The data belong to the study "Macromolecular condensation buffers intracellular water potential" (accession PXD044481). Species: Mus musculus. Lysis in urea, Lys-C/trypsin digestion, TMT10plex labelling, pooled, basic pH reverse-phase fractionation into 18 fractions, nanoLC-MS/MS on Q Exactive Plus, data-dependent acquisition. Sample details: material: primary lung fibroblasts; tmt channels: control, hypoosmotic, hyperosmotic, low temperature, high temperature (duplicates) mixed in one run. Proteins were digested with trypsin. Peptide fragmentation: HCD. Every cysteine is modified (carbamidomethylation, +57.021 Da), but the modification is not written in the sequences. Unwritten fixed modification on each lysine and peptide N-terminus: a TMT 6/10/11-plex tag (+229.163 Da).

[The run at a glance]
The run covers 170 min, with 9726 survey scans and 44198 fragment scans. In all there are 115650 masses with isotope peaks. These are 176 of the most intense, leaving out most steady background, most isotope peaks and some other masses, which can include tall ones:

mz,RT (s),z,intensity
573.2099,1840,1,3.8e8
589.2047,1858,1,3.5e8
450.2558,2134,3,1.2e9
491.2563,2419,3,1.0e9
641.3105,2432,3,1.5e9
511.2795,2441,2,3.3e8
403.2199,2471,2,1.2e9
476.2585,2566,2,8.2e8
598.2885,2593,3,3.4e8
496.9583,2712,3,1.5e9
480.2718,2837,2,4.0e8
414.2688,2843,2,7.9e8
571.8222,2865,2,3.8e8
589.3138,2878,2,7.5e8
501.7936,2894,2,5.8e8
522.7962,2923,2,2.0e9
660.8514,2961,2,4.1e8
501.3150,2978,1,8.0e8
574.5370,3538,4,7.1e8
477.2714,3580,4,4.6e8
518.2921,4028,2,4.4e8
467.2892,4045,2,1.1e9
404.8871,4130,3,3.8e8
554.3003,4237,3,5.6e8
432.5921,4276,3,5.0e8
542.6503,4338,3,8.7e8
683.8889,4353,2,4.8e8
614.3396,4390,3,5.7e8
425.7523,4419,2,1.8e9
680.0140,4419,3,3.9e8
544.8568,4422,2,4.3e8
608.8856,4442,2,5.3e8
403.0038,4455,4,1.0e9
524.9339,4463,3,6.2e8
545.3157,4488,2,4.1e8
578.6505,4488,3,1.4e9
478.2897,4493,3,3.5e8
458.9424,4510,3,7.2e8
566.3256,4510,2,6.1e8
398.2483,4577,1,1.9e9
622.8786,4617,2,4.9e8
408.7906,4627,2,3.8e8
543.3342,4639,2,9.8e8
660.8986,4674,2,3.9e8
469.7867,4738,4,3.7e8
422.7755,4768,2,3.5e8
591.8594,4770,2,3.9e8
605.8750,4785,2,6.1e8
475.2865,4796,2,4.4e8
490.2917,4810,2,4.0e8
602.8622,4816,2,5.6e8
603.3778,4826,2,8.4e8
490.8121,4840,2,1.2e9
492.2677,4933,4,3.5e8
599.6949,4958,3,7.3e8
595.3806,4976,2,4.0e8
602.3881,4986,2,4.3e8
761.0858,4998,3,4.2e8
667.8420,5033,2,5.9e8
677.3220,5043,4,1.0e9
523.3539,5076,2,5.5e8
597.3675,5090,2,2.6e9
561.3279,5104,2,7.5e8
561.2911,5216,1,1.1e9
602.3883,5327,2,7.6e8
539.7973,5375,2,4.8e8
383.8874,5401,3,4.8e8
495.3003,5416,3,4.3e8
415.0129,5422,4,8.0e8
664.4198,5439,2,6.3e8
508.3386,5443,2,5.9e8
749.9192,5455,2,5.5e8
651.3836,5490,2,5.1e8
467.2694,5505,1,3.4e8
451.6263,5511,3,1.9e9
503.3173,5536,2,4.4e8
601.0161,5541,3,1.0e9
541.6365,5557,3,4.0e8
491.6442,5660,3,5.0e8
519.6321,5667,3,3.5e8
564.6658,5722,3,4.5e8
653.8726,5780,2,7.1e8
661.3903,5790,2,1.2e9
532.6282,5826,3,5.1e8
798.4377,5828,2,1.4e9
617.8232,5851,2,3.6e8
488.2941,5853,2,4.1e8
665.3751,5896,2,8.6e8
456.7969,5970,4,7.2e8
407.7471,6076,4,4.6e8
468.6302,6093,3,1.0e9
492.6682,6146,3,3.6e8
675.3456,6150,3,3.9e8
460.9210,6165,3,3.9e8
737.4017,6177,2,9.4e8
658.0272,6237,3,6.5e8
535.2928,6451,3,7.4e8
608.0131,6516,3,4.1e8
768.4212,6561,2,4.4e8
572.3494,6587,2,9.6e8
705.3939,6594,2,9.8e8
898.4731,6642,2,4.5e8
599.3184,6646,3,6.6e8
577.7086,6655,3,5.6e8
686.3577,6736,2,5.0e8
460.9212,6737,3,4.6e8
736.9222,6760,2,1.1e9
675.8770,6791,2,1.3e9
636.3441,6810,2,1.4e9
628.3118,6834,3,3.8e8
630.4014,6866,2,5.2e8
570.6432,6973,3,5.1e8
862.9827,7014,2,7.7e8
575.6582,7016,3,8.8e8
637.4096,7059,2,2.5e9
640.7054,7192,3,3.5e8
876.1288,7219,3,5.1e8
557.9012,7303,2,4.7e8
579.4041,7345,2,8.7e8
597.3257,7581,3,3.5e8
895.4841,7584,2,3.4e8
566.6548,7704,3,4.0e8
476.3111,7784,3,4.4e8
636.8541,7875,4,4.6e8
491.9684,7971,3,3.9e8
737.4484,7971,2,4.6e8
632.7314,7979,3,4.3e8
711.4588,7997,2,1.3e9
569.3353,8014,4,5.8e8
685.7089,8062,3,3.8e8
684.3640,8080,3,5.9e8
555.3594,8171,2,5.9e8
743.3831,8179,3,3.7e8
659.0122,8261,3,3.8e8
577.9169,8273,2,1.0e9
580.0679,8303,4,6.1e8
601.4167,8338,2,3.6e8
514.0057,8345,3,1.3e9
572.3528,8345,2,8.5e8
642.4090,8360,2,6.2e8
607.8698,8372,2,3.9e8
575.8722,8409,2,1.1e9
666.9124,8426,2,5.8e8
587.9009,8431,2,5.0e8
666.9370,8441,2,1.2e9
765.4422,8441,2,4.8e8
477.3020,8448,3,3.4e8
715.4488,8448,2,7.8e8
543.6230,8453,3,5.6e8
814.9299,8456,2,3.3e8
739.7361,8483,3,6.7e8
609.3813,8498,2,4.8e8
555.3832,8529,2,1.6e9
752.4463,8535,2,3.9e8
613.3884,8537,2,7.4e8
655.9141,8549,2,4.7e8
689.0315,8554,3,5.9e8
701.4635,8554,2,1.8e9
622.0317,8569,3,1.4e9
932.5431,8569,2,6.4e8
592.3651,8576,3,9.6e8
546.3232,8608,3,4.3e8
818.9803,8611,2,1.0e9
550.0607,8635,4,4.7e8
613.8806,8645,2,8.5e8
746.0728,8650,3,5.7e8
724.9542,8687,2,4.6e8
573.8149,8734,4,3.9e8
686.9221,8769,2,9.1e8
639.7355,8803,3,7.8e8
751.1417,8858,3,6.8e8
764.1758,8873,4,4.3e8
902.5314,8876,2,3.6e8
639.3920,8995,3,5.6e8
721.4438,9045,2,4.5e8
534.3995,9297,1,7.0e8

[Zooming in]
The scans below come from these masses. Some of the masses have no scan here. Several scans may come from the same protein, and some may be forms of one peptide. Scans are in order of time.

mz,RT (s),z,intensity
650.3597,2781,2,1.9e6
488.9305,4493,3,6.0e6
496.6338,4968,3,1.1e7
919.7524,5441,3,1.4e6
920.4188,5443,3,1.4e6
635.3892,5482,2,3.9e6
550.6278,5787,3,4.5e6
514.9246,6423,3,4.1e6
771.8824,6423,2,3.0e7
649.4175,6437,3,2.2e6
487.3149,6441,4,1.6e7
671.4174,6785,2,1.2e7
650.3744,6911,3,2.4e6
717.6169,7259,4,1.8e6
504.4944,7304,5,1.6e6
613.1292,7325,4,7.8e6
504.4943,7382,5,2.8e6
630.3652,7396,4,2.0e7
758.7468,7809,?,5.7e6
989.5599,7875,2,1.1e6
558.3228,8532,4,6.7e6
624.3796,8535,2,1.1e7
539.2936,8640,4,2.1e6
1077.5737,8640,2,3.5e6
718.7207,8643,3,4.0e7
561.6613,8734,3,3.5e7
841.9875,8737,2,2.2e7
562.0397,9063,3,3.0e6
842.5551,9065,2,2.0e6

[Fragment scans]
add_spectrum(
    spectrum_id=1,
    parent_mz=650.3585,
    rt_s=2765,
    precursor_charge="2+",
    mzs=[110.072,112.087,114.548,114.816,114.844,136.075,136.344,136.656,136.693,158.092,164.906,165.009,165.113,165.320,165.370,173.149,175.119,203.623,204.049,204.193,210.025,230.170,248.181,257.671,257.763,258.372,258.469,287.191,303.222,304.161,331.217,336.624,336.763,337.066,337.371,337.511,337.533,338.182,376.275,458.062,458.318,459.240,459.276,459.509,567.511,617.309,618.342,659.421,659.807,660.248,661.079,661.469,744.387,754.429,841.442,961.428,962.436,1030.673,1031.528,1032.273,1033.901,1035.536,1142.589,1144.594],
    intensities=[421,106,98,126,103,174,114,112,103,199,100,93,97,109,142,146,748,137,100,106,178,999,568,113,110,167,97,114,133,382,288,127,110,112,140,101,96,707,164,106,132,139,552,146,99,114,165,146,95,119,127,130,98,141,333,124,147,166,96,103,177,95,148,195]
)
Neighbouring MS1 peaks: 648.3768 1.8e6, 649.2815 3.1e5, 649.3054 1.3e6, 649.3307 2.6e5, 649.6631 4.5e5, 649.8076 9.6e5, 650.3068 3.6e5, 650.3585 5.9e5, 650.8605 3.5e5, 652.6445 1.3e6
What each peak is: 112.087 -> imm(R-NH3), 158.092 -> y1-NH3, 175.119 -> y1, 230.170 -> cleaved tag, 303.222 -> a1, 304.161 -> y2, 331.217 -> b1, 459.276 -> b2, 744.387 -> y6, 754.429 -> b5, 841.442 -> y7
First choice: TQPPTIEER
Confidence: confident

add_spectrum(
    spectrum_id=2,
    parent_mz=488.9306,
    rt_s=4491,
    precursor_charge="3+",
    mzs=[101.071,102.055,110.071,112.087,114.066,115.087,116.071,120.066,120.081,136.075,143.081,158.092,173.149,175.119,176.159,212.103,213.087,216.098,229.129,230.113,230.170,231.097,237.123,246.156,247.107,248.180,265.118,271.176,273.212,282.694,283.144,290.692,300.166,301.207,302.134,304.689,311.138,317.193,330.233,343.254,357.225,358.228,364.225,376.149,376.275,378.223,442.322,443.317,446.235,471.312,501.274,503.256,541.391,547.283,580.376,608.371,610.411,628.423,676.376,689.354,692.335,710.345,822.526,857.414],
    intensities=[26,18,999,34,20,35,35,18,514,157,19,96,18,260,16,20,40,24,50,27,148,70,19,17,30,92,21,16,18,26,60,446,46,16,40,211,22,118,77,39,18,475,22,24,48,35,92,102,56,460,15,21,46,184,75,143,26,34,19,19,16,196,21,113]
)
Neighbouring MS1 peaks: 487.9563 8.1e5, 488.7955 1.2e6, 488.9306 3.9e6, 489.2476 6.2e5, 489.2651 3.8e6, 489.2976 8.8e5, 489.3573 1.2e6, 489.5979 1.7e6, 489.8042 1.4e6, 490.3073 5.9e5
What each peak is: 101.071 -> imm(Q), 102.055 -> imm(E), 110.071 -> imm(H), 112.087 -> imm(R-NH3), 115.087 -> int. AA-CO, 120.081 -> imm(F), 136.075 -> imm(Y), 143.081 -> int. AA, 158.092 -> y1-NH3, 175.119 -> y1, 213.087 -> int. TE-H2O, 229.129 -> y2-NH3, 230.170 -> cleaved tag, 231.097 -> int. TE, 237.123 -> int. YT-CO, 246.156 -> y2, 247.107 -> int. YT-H2O, 265.118 -> int. YT, 283.144 -> int. FY-CO, 300.166 -> y3-NH3, 302.134 -> int. TEA, 304.689 -> b3++, 311.138 -> int. FY, 317.193 -> y3, 330.233 -> a1, 358.228 -> b1, 378.223 -> b4++, 443.317 -> a2, 446.235 -> y4, 471.312 -> b2, 501.274 -> b6-H2O++, 547.283 -> y5, 580.376 -> a3, 608.371 -> b3, 692.335 -> y6-H2O, 710.345 -> y6, 857.414 -> y7
First choice: QLHFYTEAAR
Confidence: confident

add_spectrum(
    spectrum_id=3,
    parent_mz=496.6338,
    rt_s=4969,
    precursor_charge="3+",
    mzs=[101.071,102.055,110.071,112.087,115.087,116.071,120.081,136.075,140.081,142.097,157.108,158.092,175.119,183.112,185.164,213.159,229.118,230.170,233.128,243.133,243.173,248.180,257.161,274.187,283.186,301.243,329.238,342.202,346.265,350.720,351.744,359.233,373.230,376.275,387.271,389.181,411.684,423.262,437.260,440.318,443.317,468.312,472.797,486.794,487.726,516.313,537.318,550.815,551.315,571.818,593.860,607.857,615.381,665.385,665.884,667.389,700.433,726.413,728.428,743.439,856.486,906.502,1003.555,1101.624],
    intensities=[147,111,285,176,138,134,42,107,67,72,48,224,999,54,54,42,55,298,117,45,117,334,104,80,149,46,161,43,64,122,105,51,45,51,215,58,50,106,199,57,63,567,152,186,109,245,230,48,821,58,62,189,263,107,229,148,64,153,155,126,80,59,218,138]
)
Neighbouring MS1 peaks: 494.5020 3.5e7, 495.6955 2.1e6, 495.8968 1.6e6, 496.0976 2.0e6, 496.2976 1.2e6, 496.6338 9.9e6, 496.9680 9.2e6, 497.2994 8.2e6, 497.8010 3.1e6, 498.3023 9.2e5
What each peak is: 101.071 -> imm(Q), 102.055 -> imm(E), 112.087 -> imm(R-NH3), 136.075 -> imm(Y), 157.108 -> y1-H2O, 158.092 -> y1-NH3, 175.119 -> y1, 185.164 -> int. LV-CO, 213.159 -> int. LV, 229.118 -> int. VE, 230.170 -> cleaved tag, 243.133 -> int. EL, 243.173 -> b2++, 257.161 -> y2-NH3, 274.187 -> y2, 283.186 -> b3-NH3++, 301.243 -> a1, 329.238 -> b1, 342.202 -> int. VEL, 373.230 -> b4++, 387.271 -> y3, 389.181 -> int. PYQ, 437.260 -> b5++, 468.312 -> b2-NH3, 486.794 -> b6++, 516.313 -> y4, 551.315 -> b7++, 571.818 -> y9-NH3++, 607.857 -> b8++, 615.381 -> y5, 726.413 -> y6-NH3, 728.428 -> b4-NH3, 743.439 -> y6, 856.486 -> b5-NH3, 906.502 -> y7, 1003.555 -> y8, 1101.624 -> b7
First choice: VRPYQVELVR
Confidence: confident

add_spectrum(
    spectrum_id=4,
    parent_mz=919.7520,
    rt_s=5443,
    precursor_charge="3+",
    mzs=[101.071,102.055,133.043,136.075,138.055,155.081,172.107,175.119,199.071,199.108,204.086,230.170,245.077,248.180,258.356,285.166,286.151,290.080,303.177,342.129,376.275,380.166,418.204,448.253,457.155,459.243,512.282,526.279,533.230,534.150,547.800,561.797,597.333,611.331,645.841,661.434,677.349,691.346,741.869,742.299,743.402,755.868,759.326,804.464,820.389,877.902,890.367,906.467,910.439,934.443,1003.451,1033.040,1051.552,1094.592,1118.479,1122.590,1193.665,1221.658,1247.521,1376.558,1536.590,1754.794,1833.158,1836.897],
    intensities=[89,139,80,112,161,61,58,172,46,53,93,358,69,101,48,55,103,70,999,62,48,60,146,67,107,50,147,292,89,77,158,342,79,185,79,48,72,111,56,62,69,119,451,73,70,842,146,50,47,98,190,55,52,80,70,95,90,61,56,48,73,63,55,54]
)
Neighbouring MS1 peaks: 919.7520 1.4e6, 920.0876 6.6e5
What each peak is: 101.071 -> imm(Q), 102.055 -> imm(E), 133.043 -> imm(C(cam)), 136.075 -> imm(Y), 175.119 -> y1, 230.170 -> cleaved tag, 245.077 -> int. ED, 285.166 -> y2-H2O, 286.151 -> y2-NH3, 290.080 -> int. CE, 303.177 -> y2, 342.129 -> int. PED, 380.166 -> y6++, 418.204 -> y3, 457.155 -> int. PEDD, 526.279 -> b7++, 533.230 -> y4, 534.150 -> int. CEED, 561.797 -> b8++, 611.331 -> b9++, 691.346 -> b10++, 742.299 -> y6-NH3, 743.402 -> b5-NH3, 755.868 -> b11++, 759.326 -> y6, 820.389 -> b12++, 877.902 -> b13++, 890.367 -> y7, 906.467 -> b6-NH3, 934.443 -> b14++, 1003.451 -> y8, 1051.552 -> b7, 1094.592 -> a8, 1118.479 -> y9, 1122.590 -> b8, 1193.665 -> a9, 1221.658 -> b9, 1247.521 -> y10, 1376.558 -> y11, 1536.590 -> y12, 1754.794 -> b13
First choice: GRPYGYQAVCEEDLMPEDDQR
Confidence: confident

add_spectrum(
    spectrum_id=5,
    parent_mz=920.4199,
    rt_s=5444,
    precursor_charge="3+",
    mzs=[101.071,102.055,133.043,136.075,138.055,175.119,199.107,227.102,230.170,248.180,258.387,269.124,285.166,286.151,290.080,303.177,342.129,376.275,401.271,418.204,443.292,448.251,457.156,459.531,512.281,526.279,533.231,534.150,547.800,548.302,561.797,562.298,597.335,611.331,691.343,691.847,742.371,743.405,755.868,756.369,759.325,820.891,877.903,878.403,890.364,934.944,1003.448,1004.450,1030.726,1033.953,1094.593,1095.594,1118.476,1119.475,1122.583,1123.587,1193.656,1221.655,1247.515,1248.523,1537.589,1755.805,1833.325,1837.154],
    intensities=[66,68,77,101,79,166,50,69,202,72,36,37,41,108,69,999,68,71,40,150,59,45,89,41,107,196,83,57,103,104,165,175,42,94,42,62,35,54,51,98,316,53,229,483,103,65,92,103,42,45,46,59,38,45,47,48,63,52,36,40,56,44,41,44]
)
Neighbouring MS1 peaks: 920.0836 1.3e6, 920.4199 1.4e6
What each peak is: 101.071 -> imm(Q), 102.055 -> imm(E), 133.043 -> imm(C(cam)), 136.075 -> imm(Y), 175.119 -> y1, 199.107 -> int. PE-CO, 227.102 -> int. PE, 230.170 -> cleaved tag, 285.166 -> y2-H2O, 286.151 -> y2-NH3, 290.080 -> int. CE, 303.177 -> y2, 342.129 -> int. PED, 418.204 -> y3, 443.292 -> b2, 457.156 -> int. PEDD, 526.279 -> b7++, 533.231 -> y4, 534.150 -> int. CEED, 561.797 -> b8++, 562.298 -> b8++ iso1, 611.331 -> b9++, 691.343 -> b10++, 691.847 -> b10++ iso1, 743.405 -> b5-NH3, 755.868 -> b11++, 756.369 -> b11++ iso1, 759.325 -> y6, 877.903 -> b13++, 878.403 -> b13++ iso1, 890.364 -> y7, 1003.448 -> y8, 1004.450 -> y8 iso1, 1094.593 -> a8, 1095.594 -> a8 iso1, 1118.476 -> y9, 1119.475 -> y9 iso1, 1122.583 -> b8, 1123.587 -> b8 iso1, 1193.656 -> a9, 1221.655 -> b9, 1247.515 -> y10, 1248.523 -> y10 iso1
First choice: GRPYGYQAVCEEDLMPEDDQR via the M+2 peak
Confidence: confident

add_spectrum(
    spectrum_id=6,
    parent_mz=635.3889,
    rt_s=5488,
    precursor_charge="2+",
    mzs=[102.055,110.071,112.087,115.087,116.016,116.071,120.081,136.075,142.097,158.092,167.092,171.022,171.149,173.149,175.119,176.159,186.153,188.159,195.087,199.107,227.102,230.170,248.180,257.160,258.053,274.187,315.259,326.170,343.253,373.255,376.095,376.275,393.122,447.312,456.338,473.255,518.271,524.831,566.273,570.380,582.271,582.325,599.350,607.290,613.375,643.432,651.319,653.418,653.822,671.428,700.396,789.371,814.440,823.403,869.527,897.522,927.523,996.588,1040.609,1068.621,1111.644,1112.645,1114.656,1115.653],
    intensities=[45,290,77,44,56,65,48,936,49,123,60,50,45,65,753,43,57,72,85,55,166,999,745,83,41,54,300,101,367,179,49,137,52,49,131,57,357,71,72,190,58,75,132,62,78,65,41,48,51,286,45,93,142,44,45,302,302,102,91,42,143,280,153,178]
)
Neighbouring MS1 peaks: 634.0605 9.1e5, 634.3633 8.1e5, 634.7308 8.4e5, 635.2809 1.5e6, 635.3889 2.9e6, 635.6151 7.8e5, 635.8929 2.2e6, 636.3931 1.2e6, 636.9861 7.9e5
What each peak is: 102.055 -> imm(E), 112.087 -> imm(R-NH3), 158.092 -> y1-NH3, 175.119 -> y1, 230.170 -> cleaved tag, 257.160 -> y2-NH3, 274.187 -> y2, 315.259 -> a1, 326.170 -> int. PEV, 343.253 -> b1, 373.255 -> y3, 456.338 -> b2, 570.380 -> b3, 582.325 -> y5-NH3, 599.350 -> y5, 643.432 -> a4, 653.418 -> b4-H2O, 671.428 -> b4, 700.396 -> y6, 814.440 -> y7, 869.527 -> a6, 897.522 -> b6, 927.523 -> y8, 996.588 -> b7
First choice: IINTPEVVR
Confidence: confident

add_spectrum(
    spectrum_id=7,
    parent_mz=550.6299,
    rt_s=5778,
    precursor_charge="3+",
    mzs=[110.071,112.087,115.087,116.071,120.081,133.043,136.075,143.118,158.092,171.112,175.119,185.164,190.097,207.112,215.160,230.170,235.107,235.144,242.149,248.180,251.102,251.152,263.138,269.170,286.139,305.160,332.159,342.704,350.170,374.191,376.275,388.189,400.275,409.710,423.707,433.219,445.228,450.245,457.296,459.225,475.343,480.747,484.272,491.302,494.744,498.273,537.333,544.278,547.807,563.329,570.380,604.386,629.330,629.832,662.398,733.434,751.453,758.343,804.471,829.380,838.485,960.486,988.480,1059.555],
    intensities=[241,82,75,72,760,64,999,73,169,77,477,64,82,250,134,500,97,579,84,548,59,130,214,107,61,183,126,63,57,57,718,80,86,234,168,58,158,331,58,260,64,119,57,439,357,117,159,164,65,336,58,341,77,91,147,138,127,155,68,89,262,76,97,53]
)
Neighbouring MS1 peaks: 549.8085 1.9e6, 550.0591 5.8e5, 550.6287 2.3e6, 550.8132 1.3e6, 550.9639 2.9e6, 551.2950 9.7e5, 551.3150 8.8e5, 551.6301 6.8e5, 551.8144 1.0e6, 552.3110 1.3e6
What each peak is: 112.087 -> imm(R-NH3), 120.081 -> imm(F), 133.043 -> imm(C(cam)), 158.092 -> y1-NH3, 175.119 -> y1, 230.170 -> cleaved tag, 242.149 -> b2-H2O++, 251.152 -> b2++, 305.160 -> y2-NH3, 388.189 -> b5++, 423.707 -> b6++, 433.219 -> y4-NH3, 450.245 -> y4, 459.225 -> b7++, 484.272 -> b2-NH3, 494.744 -> b8++, 544.278 -> b9++, 563.329 -> y5, 629.330 -> b11++, 629.832 -> b11++ iso1, 662.398 -> y6, 733.434 -> y7, 758.343 -> b5-NH3, 804.471 -> y8, 829.380 -> b6-NH3, 960.486 -> a8, 988.480 -> b8
First choice: RDCGGAAAVLGAFR
Confidence: confident

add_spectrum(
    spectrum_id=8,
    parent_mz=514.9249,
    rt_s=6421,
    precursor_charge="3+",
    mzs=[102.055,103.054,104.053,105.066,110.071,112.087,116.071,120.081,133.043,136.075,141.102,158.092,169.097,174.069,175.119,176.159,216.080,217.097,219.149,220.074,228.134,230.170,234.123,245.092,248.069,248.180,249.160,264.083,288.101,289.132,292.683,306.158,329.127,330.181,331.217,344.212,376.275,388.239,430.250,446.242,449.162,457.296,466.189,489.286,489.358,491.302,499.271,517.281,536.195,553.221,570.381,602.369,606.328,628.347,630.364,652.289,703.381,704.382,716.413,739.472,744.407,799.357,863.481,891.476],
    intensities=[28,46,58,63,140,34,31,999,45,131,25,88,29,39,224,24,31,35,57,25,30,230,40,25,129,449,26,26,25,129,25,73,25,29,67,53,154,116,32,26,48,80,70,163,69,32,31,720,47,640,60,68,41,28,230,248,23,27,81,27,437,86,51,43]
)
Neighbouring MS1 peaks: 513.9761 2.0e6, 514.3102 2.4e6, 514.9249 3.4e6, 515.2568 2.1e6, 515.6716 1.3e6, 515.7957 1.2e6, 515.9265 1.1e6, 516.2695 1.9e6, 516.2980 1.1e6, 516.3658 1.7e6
What each peak is: 102.055 -> imm(E), 104.053 -> imm(M), 112.087 -> imm(R-NH3), 120.081 -> imm(F), 133.043 -> imm(C(cam)), 158.092 -> y1-NH3, 175.119 -> y1, 220.074 -> int. SC-CO, 228.134 -> int. LN, 230.170 -> cleaved tag, 248.069 -> int. SC, 289.132 -> y2-NH3, 306.158 -> y2, 331.217 -> b1, 388.239 -> b2, 449.162 -> y3-NH3, 466.189 -> y3, 489.286 -> a3, 499.271 -> b3-H2O, 517.281 -> b3, 536.195 -> y4-NH3, 553.221 -> y4, 602.369 -> a4, 630.364 -> b4, 652.289 -> y5, 716.413 -> a5, 744.407 -> b5, 799.357 -> y6, 863.481 -> a6, 891.476 -> b6
First choice: TGELNFVSCMR
Confidence: confident

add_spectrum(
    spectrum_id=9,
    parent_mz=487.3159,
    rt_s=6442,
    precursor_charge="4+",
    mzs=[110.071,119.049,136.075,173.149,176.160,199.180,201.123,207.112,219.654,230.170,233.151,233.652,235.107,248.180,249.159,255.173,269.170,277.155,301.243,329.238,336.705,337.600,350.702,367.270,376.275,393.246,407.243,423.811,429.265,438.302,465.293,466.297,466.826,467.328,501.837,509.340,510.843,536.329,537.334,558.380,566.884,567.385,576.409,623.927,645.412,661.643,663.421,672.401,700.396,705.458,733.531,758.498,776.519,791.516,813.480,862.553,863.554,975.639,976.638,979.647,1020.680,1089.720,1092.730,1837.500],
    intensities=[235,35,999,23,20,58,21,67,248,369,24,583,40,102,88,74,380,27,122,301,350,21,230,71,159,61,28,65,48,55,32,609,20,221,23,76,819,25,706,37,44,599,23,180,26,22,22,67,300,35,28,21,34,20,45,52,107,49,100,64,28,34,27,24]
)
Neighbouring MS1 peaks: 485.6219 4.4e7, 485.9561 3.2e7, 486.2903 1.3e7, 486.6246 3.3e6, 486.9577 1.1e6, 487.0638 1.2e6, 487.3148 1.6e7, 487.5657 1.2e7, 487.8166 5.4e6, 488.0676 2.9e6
What each peak is: 110.071 -> imm(H), 136.075 -> imm(Y), 201.123 -> int. IS, 207.112 -> int. AY-CO, 230.170 -> cleaved tag, 233.652 -> b2++, 235.107 -> int. AY, 249.159 -> int. YI-CO, 269.170 -> b3++, 277.155 -> int. YI, 301.243 -> a1, 329.238 -> b1, 350.702 -> b4++, 367.270 -> y2++, 376.275 -> y1, 407.243 -> b5++, 423.811 -> y3++, 438.302 -> a2, 466.297 -> b2, 467.328 -> y4++, 501.837 -> y5-H2O++, 509.340 -> a3, 510.843 -> y5++, 537.334 -> b3, 558.380 -> y6-H2O++, 567.385 -> y6++, 623.927 -> y7++, 645.412 -> int. SSLK, 672.401 -> a4, 700.396 -> b4, 705.458 -> y8++, 733.531 -> y2, 813.480 -> b5, 1020.680 -> y5
First choice: VHAYIISSLKK
Confidence: confident

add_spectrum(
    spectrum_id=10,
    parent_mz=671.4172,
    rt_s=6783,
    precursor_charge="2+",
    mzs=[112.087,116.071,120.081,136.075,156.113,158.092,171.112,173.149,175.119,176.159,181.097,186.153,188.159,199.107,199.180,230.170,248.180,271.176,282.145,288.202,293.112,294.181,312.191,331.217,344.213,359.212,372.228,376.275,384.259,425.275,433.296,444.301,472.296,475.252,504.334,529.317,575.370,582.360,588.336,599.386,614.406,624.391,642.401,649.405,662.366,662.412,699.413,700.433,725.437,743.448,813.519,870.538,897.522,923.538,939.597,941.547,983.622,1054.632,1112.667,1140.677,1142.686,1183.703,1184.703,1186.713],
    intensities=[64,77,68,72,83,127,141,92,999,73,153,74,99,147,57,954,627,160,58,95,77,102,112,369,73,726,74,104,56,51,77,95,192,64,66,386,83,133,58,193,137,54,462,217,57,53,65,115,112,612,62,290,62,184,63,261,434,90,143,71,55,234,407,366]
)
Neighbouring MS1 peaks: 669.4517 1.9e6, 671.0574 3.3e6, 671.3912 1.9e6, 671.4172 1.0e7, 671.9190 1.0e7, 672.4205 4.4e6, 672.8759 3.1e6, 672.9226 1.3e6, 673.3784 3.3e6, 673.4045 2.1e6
What each peak is: 112.087 -> imm(R-NH3), 158.092 -> y1-NH3, 171.112 -> int. LG, 175.119 -> y1, 181.097 -> int. TP-H2O, 199.107 -> int. TP, 230.170 -> cleaved tag, 271.176 -> y2-NH3, 288.202 -> y2, 294.181 -> int. ITP-H2O, 312.191 -> int. ITP, 331.217 -> a1, 359.212 -> b1, 384.259 -> y3-NH3, 425.275 -> int. PTII, 444.301 -> a2, 472.296 -> b2, 529.317 -> b3, 582.360 -> y5-NH3, 599.386 -> y5, 614.406 -> a4, 624.391 -> b4-H2O, 642.401 -> b4, 662.412 -> prec-H2O++, 700.433 -> y6, 725.437 -> b5-H2O, 743.448 -> b5, 813.519 -> y7, 870.538 -> y8, 923.538 -> b7-H2O, 941.547 -> b7, 983.622 -> y9, 1054.632 -> b8
First choice: ELGITPTIIR
Confidence: confident

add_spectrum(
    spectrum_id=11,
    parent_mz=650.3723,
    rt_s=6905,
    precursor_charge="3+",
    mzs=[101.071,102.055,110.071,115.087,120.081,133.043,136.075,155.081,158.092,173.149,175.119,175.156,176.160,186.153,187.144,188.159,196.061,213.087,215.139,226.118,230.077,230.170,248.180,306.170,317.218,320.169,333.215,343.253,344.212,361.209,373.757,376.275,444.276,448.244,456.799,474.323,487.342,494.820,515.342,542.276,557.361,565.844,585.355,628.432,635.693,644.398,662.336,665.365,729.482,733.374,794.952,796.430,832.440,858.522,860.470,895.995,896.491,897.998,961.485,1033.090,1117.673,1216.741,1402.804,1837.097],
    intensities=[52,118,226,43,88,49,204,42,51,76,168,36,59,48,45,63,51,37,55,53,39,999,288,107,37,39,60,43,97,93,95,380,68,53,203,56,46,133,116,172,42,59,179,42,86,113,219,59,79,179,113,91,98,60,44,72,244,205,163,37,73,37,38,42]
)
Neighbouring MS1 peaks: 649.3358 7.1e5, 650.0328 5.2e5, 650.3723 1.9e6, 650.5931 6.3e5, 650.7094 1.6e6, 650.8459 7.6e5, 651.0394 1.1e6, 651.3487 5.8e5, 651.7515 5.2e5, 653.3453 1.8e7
What each peak is: 102.055 -> imm(E), 230.170 -> cleaved tag, 333.215 -> a1, 361.209 -> b1, 373.757 -> y4++, 376.275 -> y1, 448.244 -> b2, 494.820 -> y6++, 628.432 -> y3-NH3, 644.398 -> y9++, 662.336 -> b4, 729.482 -> y4-NH3, 733.374 -> b5, 794.952 -> y12++, 832.440 -> b6, 858.522 -> y5-NH3, 961.485 -> b7, 1117.673 -> y7, 1216.741 -> y8, 1402.804 -> y10
First choice: MSVDAVEIETLRK
Confidence: confident

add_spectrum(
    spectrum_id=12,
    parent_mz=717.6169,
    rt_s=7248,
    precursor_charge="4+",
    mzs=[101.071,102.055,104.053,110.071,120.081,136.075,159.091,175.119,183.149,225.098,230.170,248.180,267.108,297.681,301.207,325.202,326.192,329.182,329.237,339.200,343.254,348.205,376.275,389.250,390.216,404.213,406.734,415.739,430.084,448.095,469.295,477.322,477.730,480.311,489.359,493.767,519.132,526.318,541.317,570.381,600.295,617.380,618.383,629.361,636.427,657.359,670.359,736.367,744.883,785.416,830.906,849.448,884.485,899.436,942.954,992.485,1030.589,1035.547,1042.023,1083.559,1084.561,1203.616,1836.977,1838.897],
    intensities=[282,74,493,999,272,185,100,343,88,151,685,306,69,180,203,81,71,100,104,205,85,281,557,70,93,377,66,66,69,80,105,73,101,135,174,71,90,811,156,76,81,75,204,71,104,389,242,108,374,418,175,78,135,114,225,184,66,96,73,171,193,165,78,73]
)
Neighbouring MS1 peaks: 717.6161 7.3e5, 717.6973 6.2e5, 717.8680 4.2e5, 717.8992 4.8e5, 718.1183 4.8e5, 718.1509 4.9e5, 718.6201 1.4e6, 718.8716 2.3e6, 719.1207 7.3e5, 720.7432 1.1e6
What each peak is: 101.071 -> imm(Q), 102.055 -> imm(E), 104.053 -> imm(M), 110.071 -> imm(H), 159.091 -> imm(W), 175.119 -> y1, 225.098 -> int. SH, 230.170 -> cleaved tag, 301.207 -> b1, 389.250 -> y3, 469.295 -> b3, 526.318 -> b4, 629.361 -> a5, 657.359 -> b5, 736.367 -> y6, 744.883 -> y12++, 785.416 -> b6, 830.906 -> y14++, 849.448 -> y7, 884.485 -> b7, 899.436 -> y15++, 942.954 -> y16++, 992.485 -> y17++, 1042.023 -> y18++, 1203.616 -> y10
First choice: APAGMQVVSHGDERPAWLMSETLR
Confidence: confident

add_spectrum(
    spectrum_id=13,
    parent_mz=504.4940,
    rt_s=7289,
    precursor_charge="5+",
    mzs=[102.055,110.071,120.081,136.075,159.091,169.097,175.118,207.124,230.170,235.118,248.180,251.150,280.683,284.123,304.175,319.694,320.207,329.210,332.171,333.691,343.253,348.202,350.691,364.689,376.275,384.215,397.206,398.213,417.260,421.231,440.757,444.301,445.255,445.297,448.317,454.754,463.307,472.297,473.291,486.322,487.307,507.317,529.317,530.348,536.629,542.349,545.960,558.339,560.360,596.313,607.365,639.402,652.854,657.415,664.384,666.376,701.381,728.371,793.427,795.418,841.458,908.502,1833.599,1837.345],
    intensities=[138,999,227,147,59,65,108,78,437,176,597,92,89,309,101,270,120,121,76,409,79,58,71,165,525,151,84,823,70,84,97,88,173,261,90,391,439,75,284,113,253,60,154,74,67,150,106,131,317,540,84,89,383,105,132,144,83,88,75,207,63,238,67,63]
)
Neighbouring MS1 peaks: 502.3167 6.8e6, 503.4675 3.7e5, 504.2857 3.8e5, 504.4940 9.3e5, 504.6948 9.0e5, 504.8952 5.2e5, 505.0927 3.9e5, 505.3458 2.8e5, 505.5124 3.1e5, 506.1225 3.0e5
What each peak is: 102.055 -> imm(E), 110.071 -> imm(H), 169.097 -> int. PA, 207.124 -> int. PH-CO, 230.170 -> cleaved tag, 235.118 -> int. PH, 251.150 -> int. HL, 280.683 -> y3++, 284.123 -> int. PAD, 320.207 -> y4-H2O++, 329.210 -> y4++, 332.171 -> int. PPH, 333.691 -> b4++, 343.253 -> b1, 348.202 -> int. PHL, 376.275 -> y1, 397.206 -> int. LPAD, 398.213 -> b5++, 444.301 -> a2, 445.255 -> int. LPPH, 445.297 -> y2-H2O, 454.754 -> b6++, 463.307 -> y2, 472.297 -> b2, 529.317 -> b3, 542.349 -> y3-H2O, 545.960 -> b13+++, 558.339 -> int. PPHLI, 560.360 -> y3, 596.313 -> b9++, 639.402 -> y4-H2O, 652.854 -> b10++, 657.415 -> y4, 666.376 -> b4, 701.381 -> b11++, 795.418 -> b5, 908.502 -> b6
First choice: LEGHELPADLPPHLIPPSK
Confidence: confident

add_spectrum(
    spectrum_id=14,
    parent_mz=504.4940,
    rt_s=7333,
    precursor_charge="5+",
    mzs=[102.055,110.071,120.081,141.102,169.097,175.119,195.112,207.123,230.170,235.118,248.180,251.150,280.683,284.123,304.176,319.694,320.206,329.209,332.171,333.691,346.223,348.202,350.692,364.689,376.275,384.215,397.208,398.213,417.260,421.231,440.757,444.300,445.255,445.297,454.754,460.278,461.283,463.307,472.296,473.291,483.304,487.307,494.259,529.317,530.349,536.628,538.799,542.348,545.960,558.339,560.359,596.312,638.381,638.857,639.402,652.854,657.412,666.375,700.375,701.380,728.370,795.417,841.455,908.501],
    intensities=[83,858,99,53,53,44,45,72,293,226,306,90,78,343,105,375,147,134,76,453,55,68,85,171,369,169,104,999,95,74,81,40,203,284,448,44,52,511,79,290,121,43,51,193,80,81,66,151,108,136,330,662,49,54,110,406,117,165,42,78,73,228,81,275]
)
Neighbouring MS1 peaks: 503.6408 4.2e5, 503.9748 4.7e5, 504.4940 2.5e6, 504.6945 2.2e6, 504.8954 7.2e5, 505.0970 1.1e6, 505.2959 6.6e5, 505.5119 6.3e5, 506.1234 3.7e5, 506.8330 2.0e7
The same precursor as scan 13. Recurring here: that scan's b11++, b13+++, y1, y2, y3, y3++, y4 and y4++.
What each peak is: 102.055 -> imm(E), 110.071 -> imm(H), 141.102 -> int. PA-CO, 169.097 -> int. PA, 195.112 -> int. PP, 207.123 -> int. PH-CO, 230.170 -> cleaved tag, 235.118 -> int. PH, 251.150 -> int. HL, 280.683 -> y3++, 284.123 -> int. PAD, 320.206 -> y4-H2O++, 329.209 -> y4++, 332.171 -> int. PPH, 333.691 -> b4++, 348.202 -> int. PHL, 376.275 -> y1, 397.208 -> int. LPAD, 398.213 -> b5++, 444.300 -> a2, 445.255 -> int. LPPH, 445.297 -> y2-H2O, 454.754 -> b6++, 461.283 -> int. PHLI, 463.307 -> y2, 472.296 -> b2, 494.259 -> int. PADLP, 529.317 -> b3, 538.799 -> b8++, 542.348 -> y3-H2O, 545.960 -> b13+++, 558.339 -> int. PPHLI, 560.359 -> y3, 596.312 -> b9++, 638.381 -> a4, 639.402 -> y4-H2O, 652.854 -> b10++, 657.412 -> y4, 666.375 -> b4, 701.380 -> b11++, 795.417 -> b5, 908.501 -> b6
First choice: LEGHELPADLPPHLIPPSK
Confidence: confident

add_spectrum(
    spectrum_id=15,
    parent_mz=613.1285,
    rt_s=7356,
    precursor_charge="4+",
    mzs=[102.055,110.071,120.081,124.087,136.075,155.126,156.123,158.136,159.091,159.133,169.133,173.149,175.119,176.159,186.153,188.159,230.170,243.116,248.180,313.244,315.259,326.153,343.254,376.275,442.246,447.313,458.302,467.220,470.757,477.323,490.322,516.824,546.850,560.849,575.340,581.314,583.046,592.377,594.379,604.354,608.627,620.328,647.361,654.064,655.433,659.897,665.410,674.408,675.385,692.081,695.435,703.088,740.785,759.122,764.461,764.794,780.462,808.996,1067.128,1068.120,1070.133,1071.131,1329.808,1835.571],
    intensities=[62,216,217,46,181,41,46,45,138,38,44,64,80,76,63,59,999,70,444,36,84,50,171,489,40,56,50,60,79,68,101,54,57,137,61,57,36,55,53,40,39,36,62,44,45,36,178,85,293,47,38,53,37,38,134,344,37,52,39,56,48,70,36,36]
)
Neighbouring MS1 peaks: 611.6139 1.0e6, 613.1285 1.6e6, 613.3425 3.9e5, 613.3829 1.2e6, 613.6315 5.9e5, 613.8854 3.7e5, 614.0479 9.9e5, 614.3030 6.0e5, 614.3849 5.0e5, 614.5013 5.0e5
What each peak is: 120.081 -> imm(F), 159.091 -> imm(W), 230.170 -> cleaved tag, 315.259 -> a1, 343.254 -> b1, 376.275 -> y1, 490.322 -> b2, 516.824 -> y5++, 560.849 -> b5++, 592.377 -> b9+++, 608.627 -> prec-H2O++++, 654.064 -> y11+++, 655.433 -> int. KPTV, 659.897 -> b7++, 665.410 -> y8++, 675.385 -> y4, 692.081 -> b12+++, 703.088 -> y12+++, 1329.808 -> y8
First choice: LFWSKPTVKPSDK
Confidence: confident

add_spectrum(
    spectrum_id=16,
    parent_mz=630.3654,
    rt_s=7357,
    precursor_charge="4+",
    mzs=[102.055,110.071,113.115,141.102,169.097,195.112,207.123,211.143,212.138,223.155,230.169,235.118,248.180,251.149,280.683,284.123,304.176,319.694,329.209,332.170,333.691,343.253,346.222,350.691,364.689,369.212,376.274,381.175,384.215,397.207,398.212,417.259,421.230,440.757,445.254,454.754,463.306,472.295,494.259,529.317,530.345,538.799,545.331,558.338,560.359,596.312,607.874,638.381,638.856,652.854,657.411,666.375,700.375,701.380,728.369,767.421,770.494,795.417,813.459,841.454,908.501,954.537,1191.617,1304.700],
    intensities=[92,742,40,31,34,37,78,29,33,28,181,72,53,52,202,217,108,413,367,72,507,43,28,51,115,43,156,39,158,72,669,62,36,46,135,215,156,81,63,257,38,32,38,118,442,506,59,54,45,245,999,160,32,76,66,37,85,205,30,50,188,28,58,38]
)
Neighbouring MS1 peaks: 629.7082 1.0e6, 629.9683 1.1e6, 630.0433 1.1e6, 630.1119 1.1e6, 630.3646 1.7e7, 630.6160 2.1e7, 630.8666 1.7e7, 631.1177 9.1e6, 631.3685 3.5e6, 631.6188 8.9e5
The same neutral mass as scan 13, in a different charge state. Shared peaks include scan 13's b10++, b11++, y1, y2, y3, y3++, y4 and y4++.
What each peak is: 102.055 -> imm(E), 110.071 -> imm(H), 141.102 -> int. PA-CO, 169.097 -> int. PA, 195.112 -> int. PP, 207.123 -> int. PH-CO, 211.143 -> int. LP, 223.155 -> y2-H2O++, 230.169 -> cleaved tag, 235.118 -> int. PH, 251.149 -> int. HL, 280.683 -> y3++, 284.123 -> int. PAD, 329.209 -> y4++, 332.170 -> int. PPH, 333.691 -> b4++, 343.253 -> b1, 376.274 -> y1, 397.207 -> int. LPAD, 398.212 -> b5++, 445.254 -> int. LPPH, 454.754 -> b6++, 463.306 -> y2, 472.295 -> b2, 494.259 -> int. PADLP, 529.317 -> b3, 538.799 -> b8++, 558.338 -> int. PPHLI, 560.359 -> y3, 596.312 -> b9++, 607.874 -> y9++, 638.381 -> a4, 652.854 -> b10++, 657.411 -> y4, 666.375 -> b4, 701.380 -> b11++, 767.421 -> a5, 770.494 -> y5, 795.417 -> b5, 908.501 -> b6, 1191.617 -> b9, 1304.700 -> b10
First choice: LEGHELPADLPPHLIPPSK
Confidence: confident

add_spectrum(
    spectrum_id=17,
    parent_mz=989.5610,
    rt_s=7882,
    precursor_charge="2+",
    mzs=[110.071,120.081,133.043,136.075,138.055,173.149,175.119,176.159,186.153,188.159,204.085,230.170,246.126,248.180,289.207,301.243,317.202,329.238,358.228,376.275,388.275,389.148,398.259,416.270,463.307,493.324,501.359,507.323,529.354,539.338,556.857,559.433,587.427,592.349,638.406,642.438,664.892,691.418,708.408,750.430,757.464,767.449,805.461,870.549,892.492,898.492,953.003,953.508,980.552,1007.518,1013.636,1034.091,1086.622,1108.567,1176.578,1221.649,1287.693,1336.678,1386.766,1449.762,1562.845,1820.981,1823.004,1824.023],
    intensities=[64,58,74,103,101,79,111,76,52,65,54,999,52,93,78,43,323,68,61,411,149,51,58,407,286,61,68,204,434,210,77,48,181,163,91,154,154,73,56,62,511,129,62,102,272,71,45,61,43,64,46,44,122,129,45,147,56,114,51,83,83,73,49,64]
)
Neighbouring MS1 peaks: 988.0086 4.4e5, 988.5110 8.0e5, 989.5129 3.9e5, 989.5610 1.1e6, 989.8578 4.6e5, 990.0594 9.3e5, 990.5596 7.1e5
What each peak is: 230.170 -> cleaved tag, 289.207 -> a1, 317.202 -> b1, 376.275 -> y1, 388.275 -> a2, 398.259 -> b2-H2O, 416.270 -> b2, 463.307 -> y2, 501.359 -> a3, 529.354 -> b3, 592.349 -> y3, 642.438 -> b4, 691.418 -> y4, 757.464 -> b5, 805.461 -> y5, 870.549 -> b6, 892.492 -> y6, 980.552 -> prec-H2O++, 1007.518 -> y7, 1086.622 -> b8, 1108.567 -> y8, 1221.649 -> y9, 1287.693 -> b10, 1336.678 -> y10, 1386.766 -> b11, 1449.762 -> y11, 1562.845 -> y12
First choice: SVLLDLTDSNVESK
Confidence: confident

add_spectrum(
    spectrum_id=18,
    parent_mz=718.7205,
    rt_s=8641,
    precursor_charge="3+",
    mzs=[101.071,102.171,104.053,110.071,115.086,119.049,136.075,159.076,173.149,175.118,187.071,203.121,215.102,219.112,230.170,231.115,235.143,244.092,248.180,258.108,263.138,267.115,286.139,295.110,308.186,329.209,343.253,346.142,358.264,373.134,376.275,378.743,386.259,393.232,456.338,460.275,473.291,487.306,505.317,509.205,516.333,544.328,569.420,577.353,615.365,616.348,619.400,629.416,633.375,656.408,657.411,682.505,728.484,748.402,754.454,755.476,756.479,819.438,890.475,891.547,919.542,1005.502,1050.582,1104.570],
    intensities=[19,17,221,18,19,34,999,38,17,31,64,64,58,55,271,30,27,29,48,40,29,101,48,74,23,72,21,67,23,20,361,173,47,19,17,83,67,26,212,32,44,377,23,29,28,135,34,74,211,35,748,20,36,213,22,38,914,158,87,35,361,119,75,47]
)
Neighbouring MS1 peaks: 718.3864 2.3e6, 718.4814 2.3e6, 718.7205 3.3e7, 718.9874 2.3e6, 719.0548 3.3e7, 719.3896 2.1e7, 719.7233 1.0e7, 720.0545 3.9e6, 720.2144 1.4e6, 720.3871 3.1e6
What each peak is: 101.071 -> imm(Q), 104.053 -> imm(M), 136.075 -> imm(Y), 159.076 -> int. SA, 187.071 -> int. DA, 203.121 -> int. MV-CO, 215.102 -> int. VD, 230.170 -> cleaved tag, 231.115 -> int. MV, 235.143 -> int. VY-CO, 244.092 -> int. DQ, 258.108 -> int. QE, 263.138 -> int. VY, 267.115 -> int. YM-CO, 286.139 -> int. VDA, 295.110 -> int. YM, 308.186 -> y3-H2O++, 346.142 -> int. MVD, 358.264 -> a2, 373.134 -> int. DQE, 376.275 -> y1, 386.259 -> b2, 473.291 -> b3, 487.306 -> y2-H2O, 505.317 -> y2, 509.205 -> int. YMVD, 516.333 -> a4, 544.328 -> b4, 615.365 -> y3-H2O, 616.348 -> y3-NH3, 629.416 -> a5, 633.375 -> y3, 657.411 -> b5, 728.484 -> a6, 748.402 -> y4, 756.479 -> b6, 819.438 -> y5, 890.475 -> y6, 891.547 -> a7, 919.542 -> b7, 1005.502 -> y7, 1050.582 -> b8, 1104.570 -> y8
First choice: GVSAIVYMVDAADQEK
Confidence: confident

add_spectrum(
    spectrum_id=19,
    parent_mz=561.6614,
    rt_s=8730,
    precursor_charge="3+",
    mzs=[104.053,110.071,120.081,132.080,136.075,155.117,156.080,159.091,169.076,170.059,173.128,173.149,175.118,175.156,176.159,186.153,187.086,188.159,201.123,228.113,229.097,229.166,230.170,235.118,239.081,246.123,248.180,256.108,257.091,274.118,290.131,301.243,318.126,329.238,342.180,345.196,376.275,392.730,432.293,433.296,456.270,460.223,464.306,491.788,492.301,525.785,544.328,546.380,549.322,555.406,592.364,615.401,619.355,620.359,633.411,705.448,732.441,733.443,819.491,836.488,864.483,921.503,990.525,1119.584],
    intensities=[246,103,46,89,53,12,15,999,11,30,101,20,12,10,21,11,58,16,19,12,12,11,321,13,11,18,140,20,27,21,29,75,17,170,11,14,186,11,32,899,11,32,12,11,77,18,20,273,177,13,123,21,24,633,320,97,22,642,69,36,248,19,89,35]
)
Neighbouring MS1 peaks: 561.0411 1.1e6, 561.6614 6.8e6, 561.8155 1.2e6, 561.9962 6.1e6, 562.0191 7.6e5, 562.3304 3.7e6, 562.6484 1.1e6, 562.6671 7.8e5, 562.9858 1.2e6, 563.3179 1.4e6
What each peak is: 104.053 -> imm(M), 136.075 -> imm(Y), 159.091 -> imm(W), 173.128 -> int. SL-CO, 201.123 -> int. SL, 230.170 -> cleaved tag, 246.123 -> int. WS-CO, 256.108 -> int. WS-H2O, 274.118 -> int. WS, 290.131 -> int. MW-CO, 301.243 -> a1, 318.126 -> int. MW, 329.238 -> b1, 376.275 -> y1, 433.296 -> y2, 464.306 -> a2, 492.301 -> b2, 546.380 -> y3, 549.322 -> b3, 592.364 -> a4, 615.401 -> y4-H2O, 620.359 -> b4, 633.411 -> y4, 705.448 -> a5, 733.443 -> b5, 819.491 -> y5, 836.488 -> a6, 864.483 -> b6, 1119.584 -> b8-H2O
First choice: VYGALMWSLGK
Confidence: confident

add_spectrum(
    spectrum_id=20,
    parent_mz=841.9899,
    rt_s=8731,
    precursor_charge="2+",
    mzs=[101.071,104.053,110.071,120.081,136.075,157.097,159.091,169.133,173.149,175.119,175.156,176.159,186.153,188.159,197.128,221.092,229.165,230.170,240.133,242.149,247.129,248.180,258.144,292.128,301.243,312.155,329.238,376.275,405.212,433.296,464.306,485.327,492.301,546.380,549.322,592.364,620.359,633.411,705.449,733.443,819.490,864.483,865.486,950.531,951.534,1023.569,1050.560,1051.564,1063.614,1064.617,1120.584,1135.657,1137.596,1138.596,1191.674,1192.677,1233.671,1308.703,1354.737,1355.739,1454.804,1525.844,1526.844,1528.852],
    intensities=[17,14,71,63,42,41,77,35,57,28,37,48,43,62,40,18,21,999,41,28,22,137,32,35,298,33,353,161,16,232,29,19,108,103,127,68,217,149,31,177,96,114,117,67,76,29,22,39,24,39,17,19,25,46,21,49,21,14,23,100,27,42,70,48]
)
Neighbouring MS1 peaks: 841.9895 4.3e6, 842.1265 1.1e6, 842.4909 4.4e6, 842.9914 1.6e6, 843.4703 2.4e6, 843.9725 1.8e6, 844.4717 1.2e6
Same neutral mass as scan 19, in a different charge state and at about the same time. Shared peaks include scan 19's b4, b5, b6, y1, y2, y3, y4 and y5.
What each peak is: 104.053 -> imm(M), 136.075 -> imm(Y), 159.091 -> imm(W), 221.092 -> int. YG, 230.170 -> cleaved tag, 240.133 -> int. SLG-H2O, 242.149 -> int. GAL, 258.144 -> int. SLG, 292.128 -> int. YGA, 301.243 -> a1, 329.238 -> b1, 376.275 -> y1, 405.212 -> int. YGAL, 433.296 -> y2, 464.306 -> a2, 492.301 -> b2, 546.380 -> y3, 549.322 -> b3, 592.364 -> a4, 620.359 -> b4, 633.411 -> y4, 705.449 -> a5, 733.443 -> b5, 819.490 -> y5, 864.483 -> b6, 865.486 -> b6 iso1, 950.531 -> y6, 951.534 -> y6 iso1, 1050.560 -> b7, 1063.614 -> y7, 1137.596 -> b8, 1191.674 -> y9, 1354.737 -> y10
First choice: VYGALMWSLGK
Confidence: confident

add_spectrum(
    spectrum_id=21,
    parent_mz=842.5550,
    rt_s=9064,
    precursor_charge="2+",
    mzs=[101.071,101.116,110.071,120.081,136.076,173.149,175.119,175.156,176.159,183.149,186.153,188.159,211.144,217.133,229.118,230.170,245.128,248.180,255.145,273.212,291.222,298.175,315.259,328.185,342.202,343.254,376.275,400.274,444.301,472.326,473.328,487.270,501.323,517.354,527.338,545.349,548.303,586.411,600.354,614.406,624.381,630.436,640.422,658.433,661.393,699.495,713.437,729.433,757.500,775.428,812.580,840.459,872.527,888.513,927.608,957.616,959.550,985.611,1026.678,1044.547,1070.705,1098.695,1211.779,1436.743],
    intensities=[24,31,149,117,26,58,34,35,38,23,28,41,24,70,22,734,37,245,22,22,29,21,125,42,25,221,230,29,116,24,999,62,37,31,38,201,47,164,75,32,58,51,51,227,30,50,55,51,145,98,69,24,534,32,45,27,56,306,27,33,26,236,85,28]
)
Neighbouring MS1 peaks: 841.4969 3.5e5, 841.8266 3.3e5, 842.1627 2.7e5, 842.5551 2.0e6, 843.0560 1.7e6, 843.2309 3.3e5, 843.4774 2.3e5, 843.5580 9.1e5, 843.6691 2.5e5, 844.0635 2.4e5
What each peak is: 183.149 -> int. LP-CO, 211.144 -> int. LP, 229.118 -> int. DL, 230.170 -> cleaved tag, 315.259 -> a1, 328.185 -> int. LVD, 342.202 -> int. DLL, 343.254 -> b1, 376.275 -> y1, 444.301 -> b2, 473.328 -> y2, 517.354 -> a3, 527.338 -> b3-H2O, 545.349 -> b3, 586.411 -> y3, 630.436 -> a4, 640.422 -> b4-H2O, 658.433 -> b4, 699.495 -> y4, 757.500 -> b5, 812.580 -> y5, 872.527 -> b6, 927.608 -> y6, 957.616 -> a7, 985.611 -> b7, 1026.678 -> y7, 1070.705 -> a8, 1098.695 -> b8, 1211.779 -> b9
First choice: LTTLVDLLLPK
Confidence: confident

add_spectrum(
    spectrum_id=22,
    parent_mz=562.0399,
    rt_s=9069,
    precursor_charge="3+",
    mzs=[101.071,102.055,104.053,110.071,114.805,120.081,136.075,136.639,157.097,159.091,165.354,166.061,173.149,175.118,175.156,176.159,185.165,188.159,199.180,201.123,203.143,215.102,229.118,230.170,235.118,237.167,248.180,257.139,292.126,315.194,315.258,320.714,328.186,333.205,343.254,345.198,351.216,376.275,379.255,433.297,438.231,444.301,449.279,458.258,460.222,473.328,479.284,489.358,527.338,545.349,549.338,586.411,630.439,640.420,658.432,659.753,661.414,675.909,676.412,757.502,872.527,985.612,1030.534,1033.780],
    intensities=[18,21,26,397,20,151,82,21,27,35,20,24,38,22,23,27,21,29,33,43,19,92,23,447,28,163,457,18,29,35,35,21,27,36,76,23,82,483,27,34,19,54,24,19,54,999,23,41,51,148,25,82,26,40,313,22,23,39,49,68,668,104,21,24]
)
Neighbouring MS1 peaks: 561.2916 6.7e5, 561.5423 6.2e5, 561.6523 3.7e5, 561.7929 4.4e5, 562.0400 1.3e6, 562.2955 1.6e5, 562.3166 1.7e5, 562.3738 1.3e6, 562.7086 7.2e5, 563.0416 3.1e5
The same neutral mass as scan 21, at another charge and at about the same time. Recurring here: that scan's b3, b4, b5, b6, b7, y1, y2 and y3.
What each peak is: 201.123 -> int. DL-CO, 215.102 -> int. VD, 229.118 -> int. DL, 230.170 -> cleaved tag, 237.167 -> y2++, 315.258 -> a1, 328.186 -> int. LVD, 343.254 -> b1, 376.275 -> y1, 444.301 -> b2, 473.328 -> y2, 527.338 -> b3-H2O, 545.349 -> b3, 586.411 -> y3, 630.439 -> a4, 640.420 -> b4-H2O, 658.432 -> b4, 757.502 -> b5, 872.527 -> b6, 985.612 -> b7
First choice: LTTLVDLLLPK
Confidence: confident

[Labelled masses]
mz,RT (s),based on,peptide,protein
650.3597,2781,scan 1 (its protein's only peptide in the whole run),TQPPTIEER,Pex39 (rests on one peptide)
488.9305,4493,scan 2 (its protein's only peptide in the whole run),QLHFYTEAAR,Cc2d1a (rests on one peptide)
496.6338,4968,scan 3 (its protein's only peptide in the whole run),VRPYQVELVR,Elp3 (rests on one peptide)
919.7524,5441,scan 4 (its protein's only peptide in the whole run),GRPYGYQAVCEEDLMPEDDQR,Rbm15b (rests on one peptide)
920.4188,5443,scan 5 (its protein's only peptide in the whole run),GRPYGYQAVCEEDLMPEDDQR via the M+2 peak,Rbm15b (rests on one peptide)
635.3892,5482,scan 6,IINTPEVVR,Ehd1
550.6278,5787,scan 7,RDCGGAAAVLGAFR,Npepl1
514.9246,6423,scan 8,TGELNFVSCMR,Ester hydrolase C11orf54 homolog (Q91V76)
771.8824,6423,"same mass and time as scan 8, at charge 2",TGELNFVSCMR,Ester hydrolase C11orf54 homolog (Q91V76)
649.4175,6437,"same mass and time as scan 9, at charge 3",VHAYIISSLKK,Ehd1 (or a close relative)
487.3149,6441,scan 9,VHAYIISSLKK,Ehd1 (or a close relative)
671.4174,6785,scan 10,ELGITPTIIR,Npepl1
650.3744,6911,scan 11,MSVDAVEIETLRK,Gtf2i
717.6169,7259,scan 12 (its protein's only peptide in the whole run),APAGMQVVSHGDERPAWLMSETLR,Hexosyltransferase (Q80TE1) (rests on one peptide)
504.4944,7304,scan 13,LEGHELPADLPPHLIPPSK,Ehd1
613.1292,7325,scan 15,LFWSKPTVKPSDK,Cd109
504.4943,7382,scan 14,LEGHELPADLPPHLIPPSK,Ehd1
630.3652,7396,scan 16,LEGHELPADLPPHLIPPSK,Ehd1
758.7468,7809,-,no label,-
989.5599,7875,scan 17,SVLLDLTDSNVESK,Cd109
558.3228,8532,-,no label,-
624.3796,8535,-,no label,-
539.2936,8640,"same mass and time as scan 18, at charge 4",GVSAIVYMVDAADQEK,Arl8a
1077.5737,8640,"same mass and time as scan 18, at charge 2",GVSAIVYMVDAADQEK,Arl8a
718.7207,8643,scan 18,GVSAIVYMVDAADQEK,Arl8a
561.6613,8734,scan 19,VYGALMWSLGK,Ehd1 (or a close relative)
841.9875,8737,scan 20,VYGALMWSLGK,Ehd1 (or a close relative)
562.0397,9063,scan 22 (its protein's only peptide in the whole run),LTTLVDLLLPK,Stat2 (rests on one peptide)
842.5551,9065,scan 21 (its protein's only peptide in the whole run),LTTLVDLLLPK,Stat2 (rests on one peptide)

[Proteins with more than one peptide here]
- Scans 6, 9, 13, 14, 16, 19 and 20: 4 peptides of EH domain-containing protein 1 (Ehd1, Q9WVK4). These scans cover residues 232-251, 306-316 and 512-530 of its 534 residues. 2 of the peptides could also come from a close relative.
- Scans 7 and 10: 2 peptides of Probable aminopeptidase NPEPL1 (Npepl1, Q6NSR8). These scans cover residues 207-216 and 282-295 of its 524 residues.
- Scans 15 and 17: 2 peptides of CD109 antigen (Cd109, Q8R422). These scans cover residues 563-575 and 865-878 of its 1442 residues.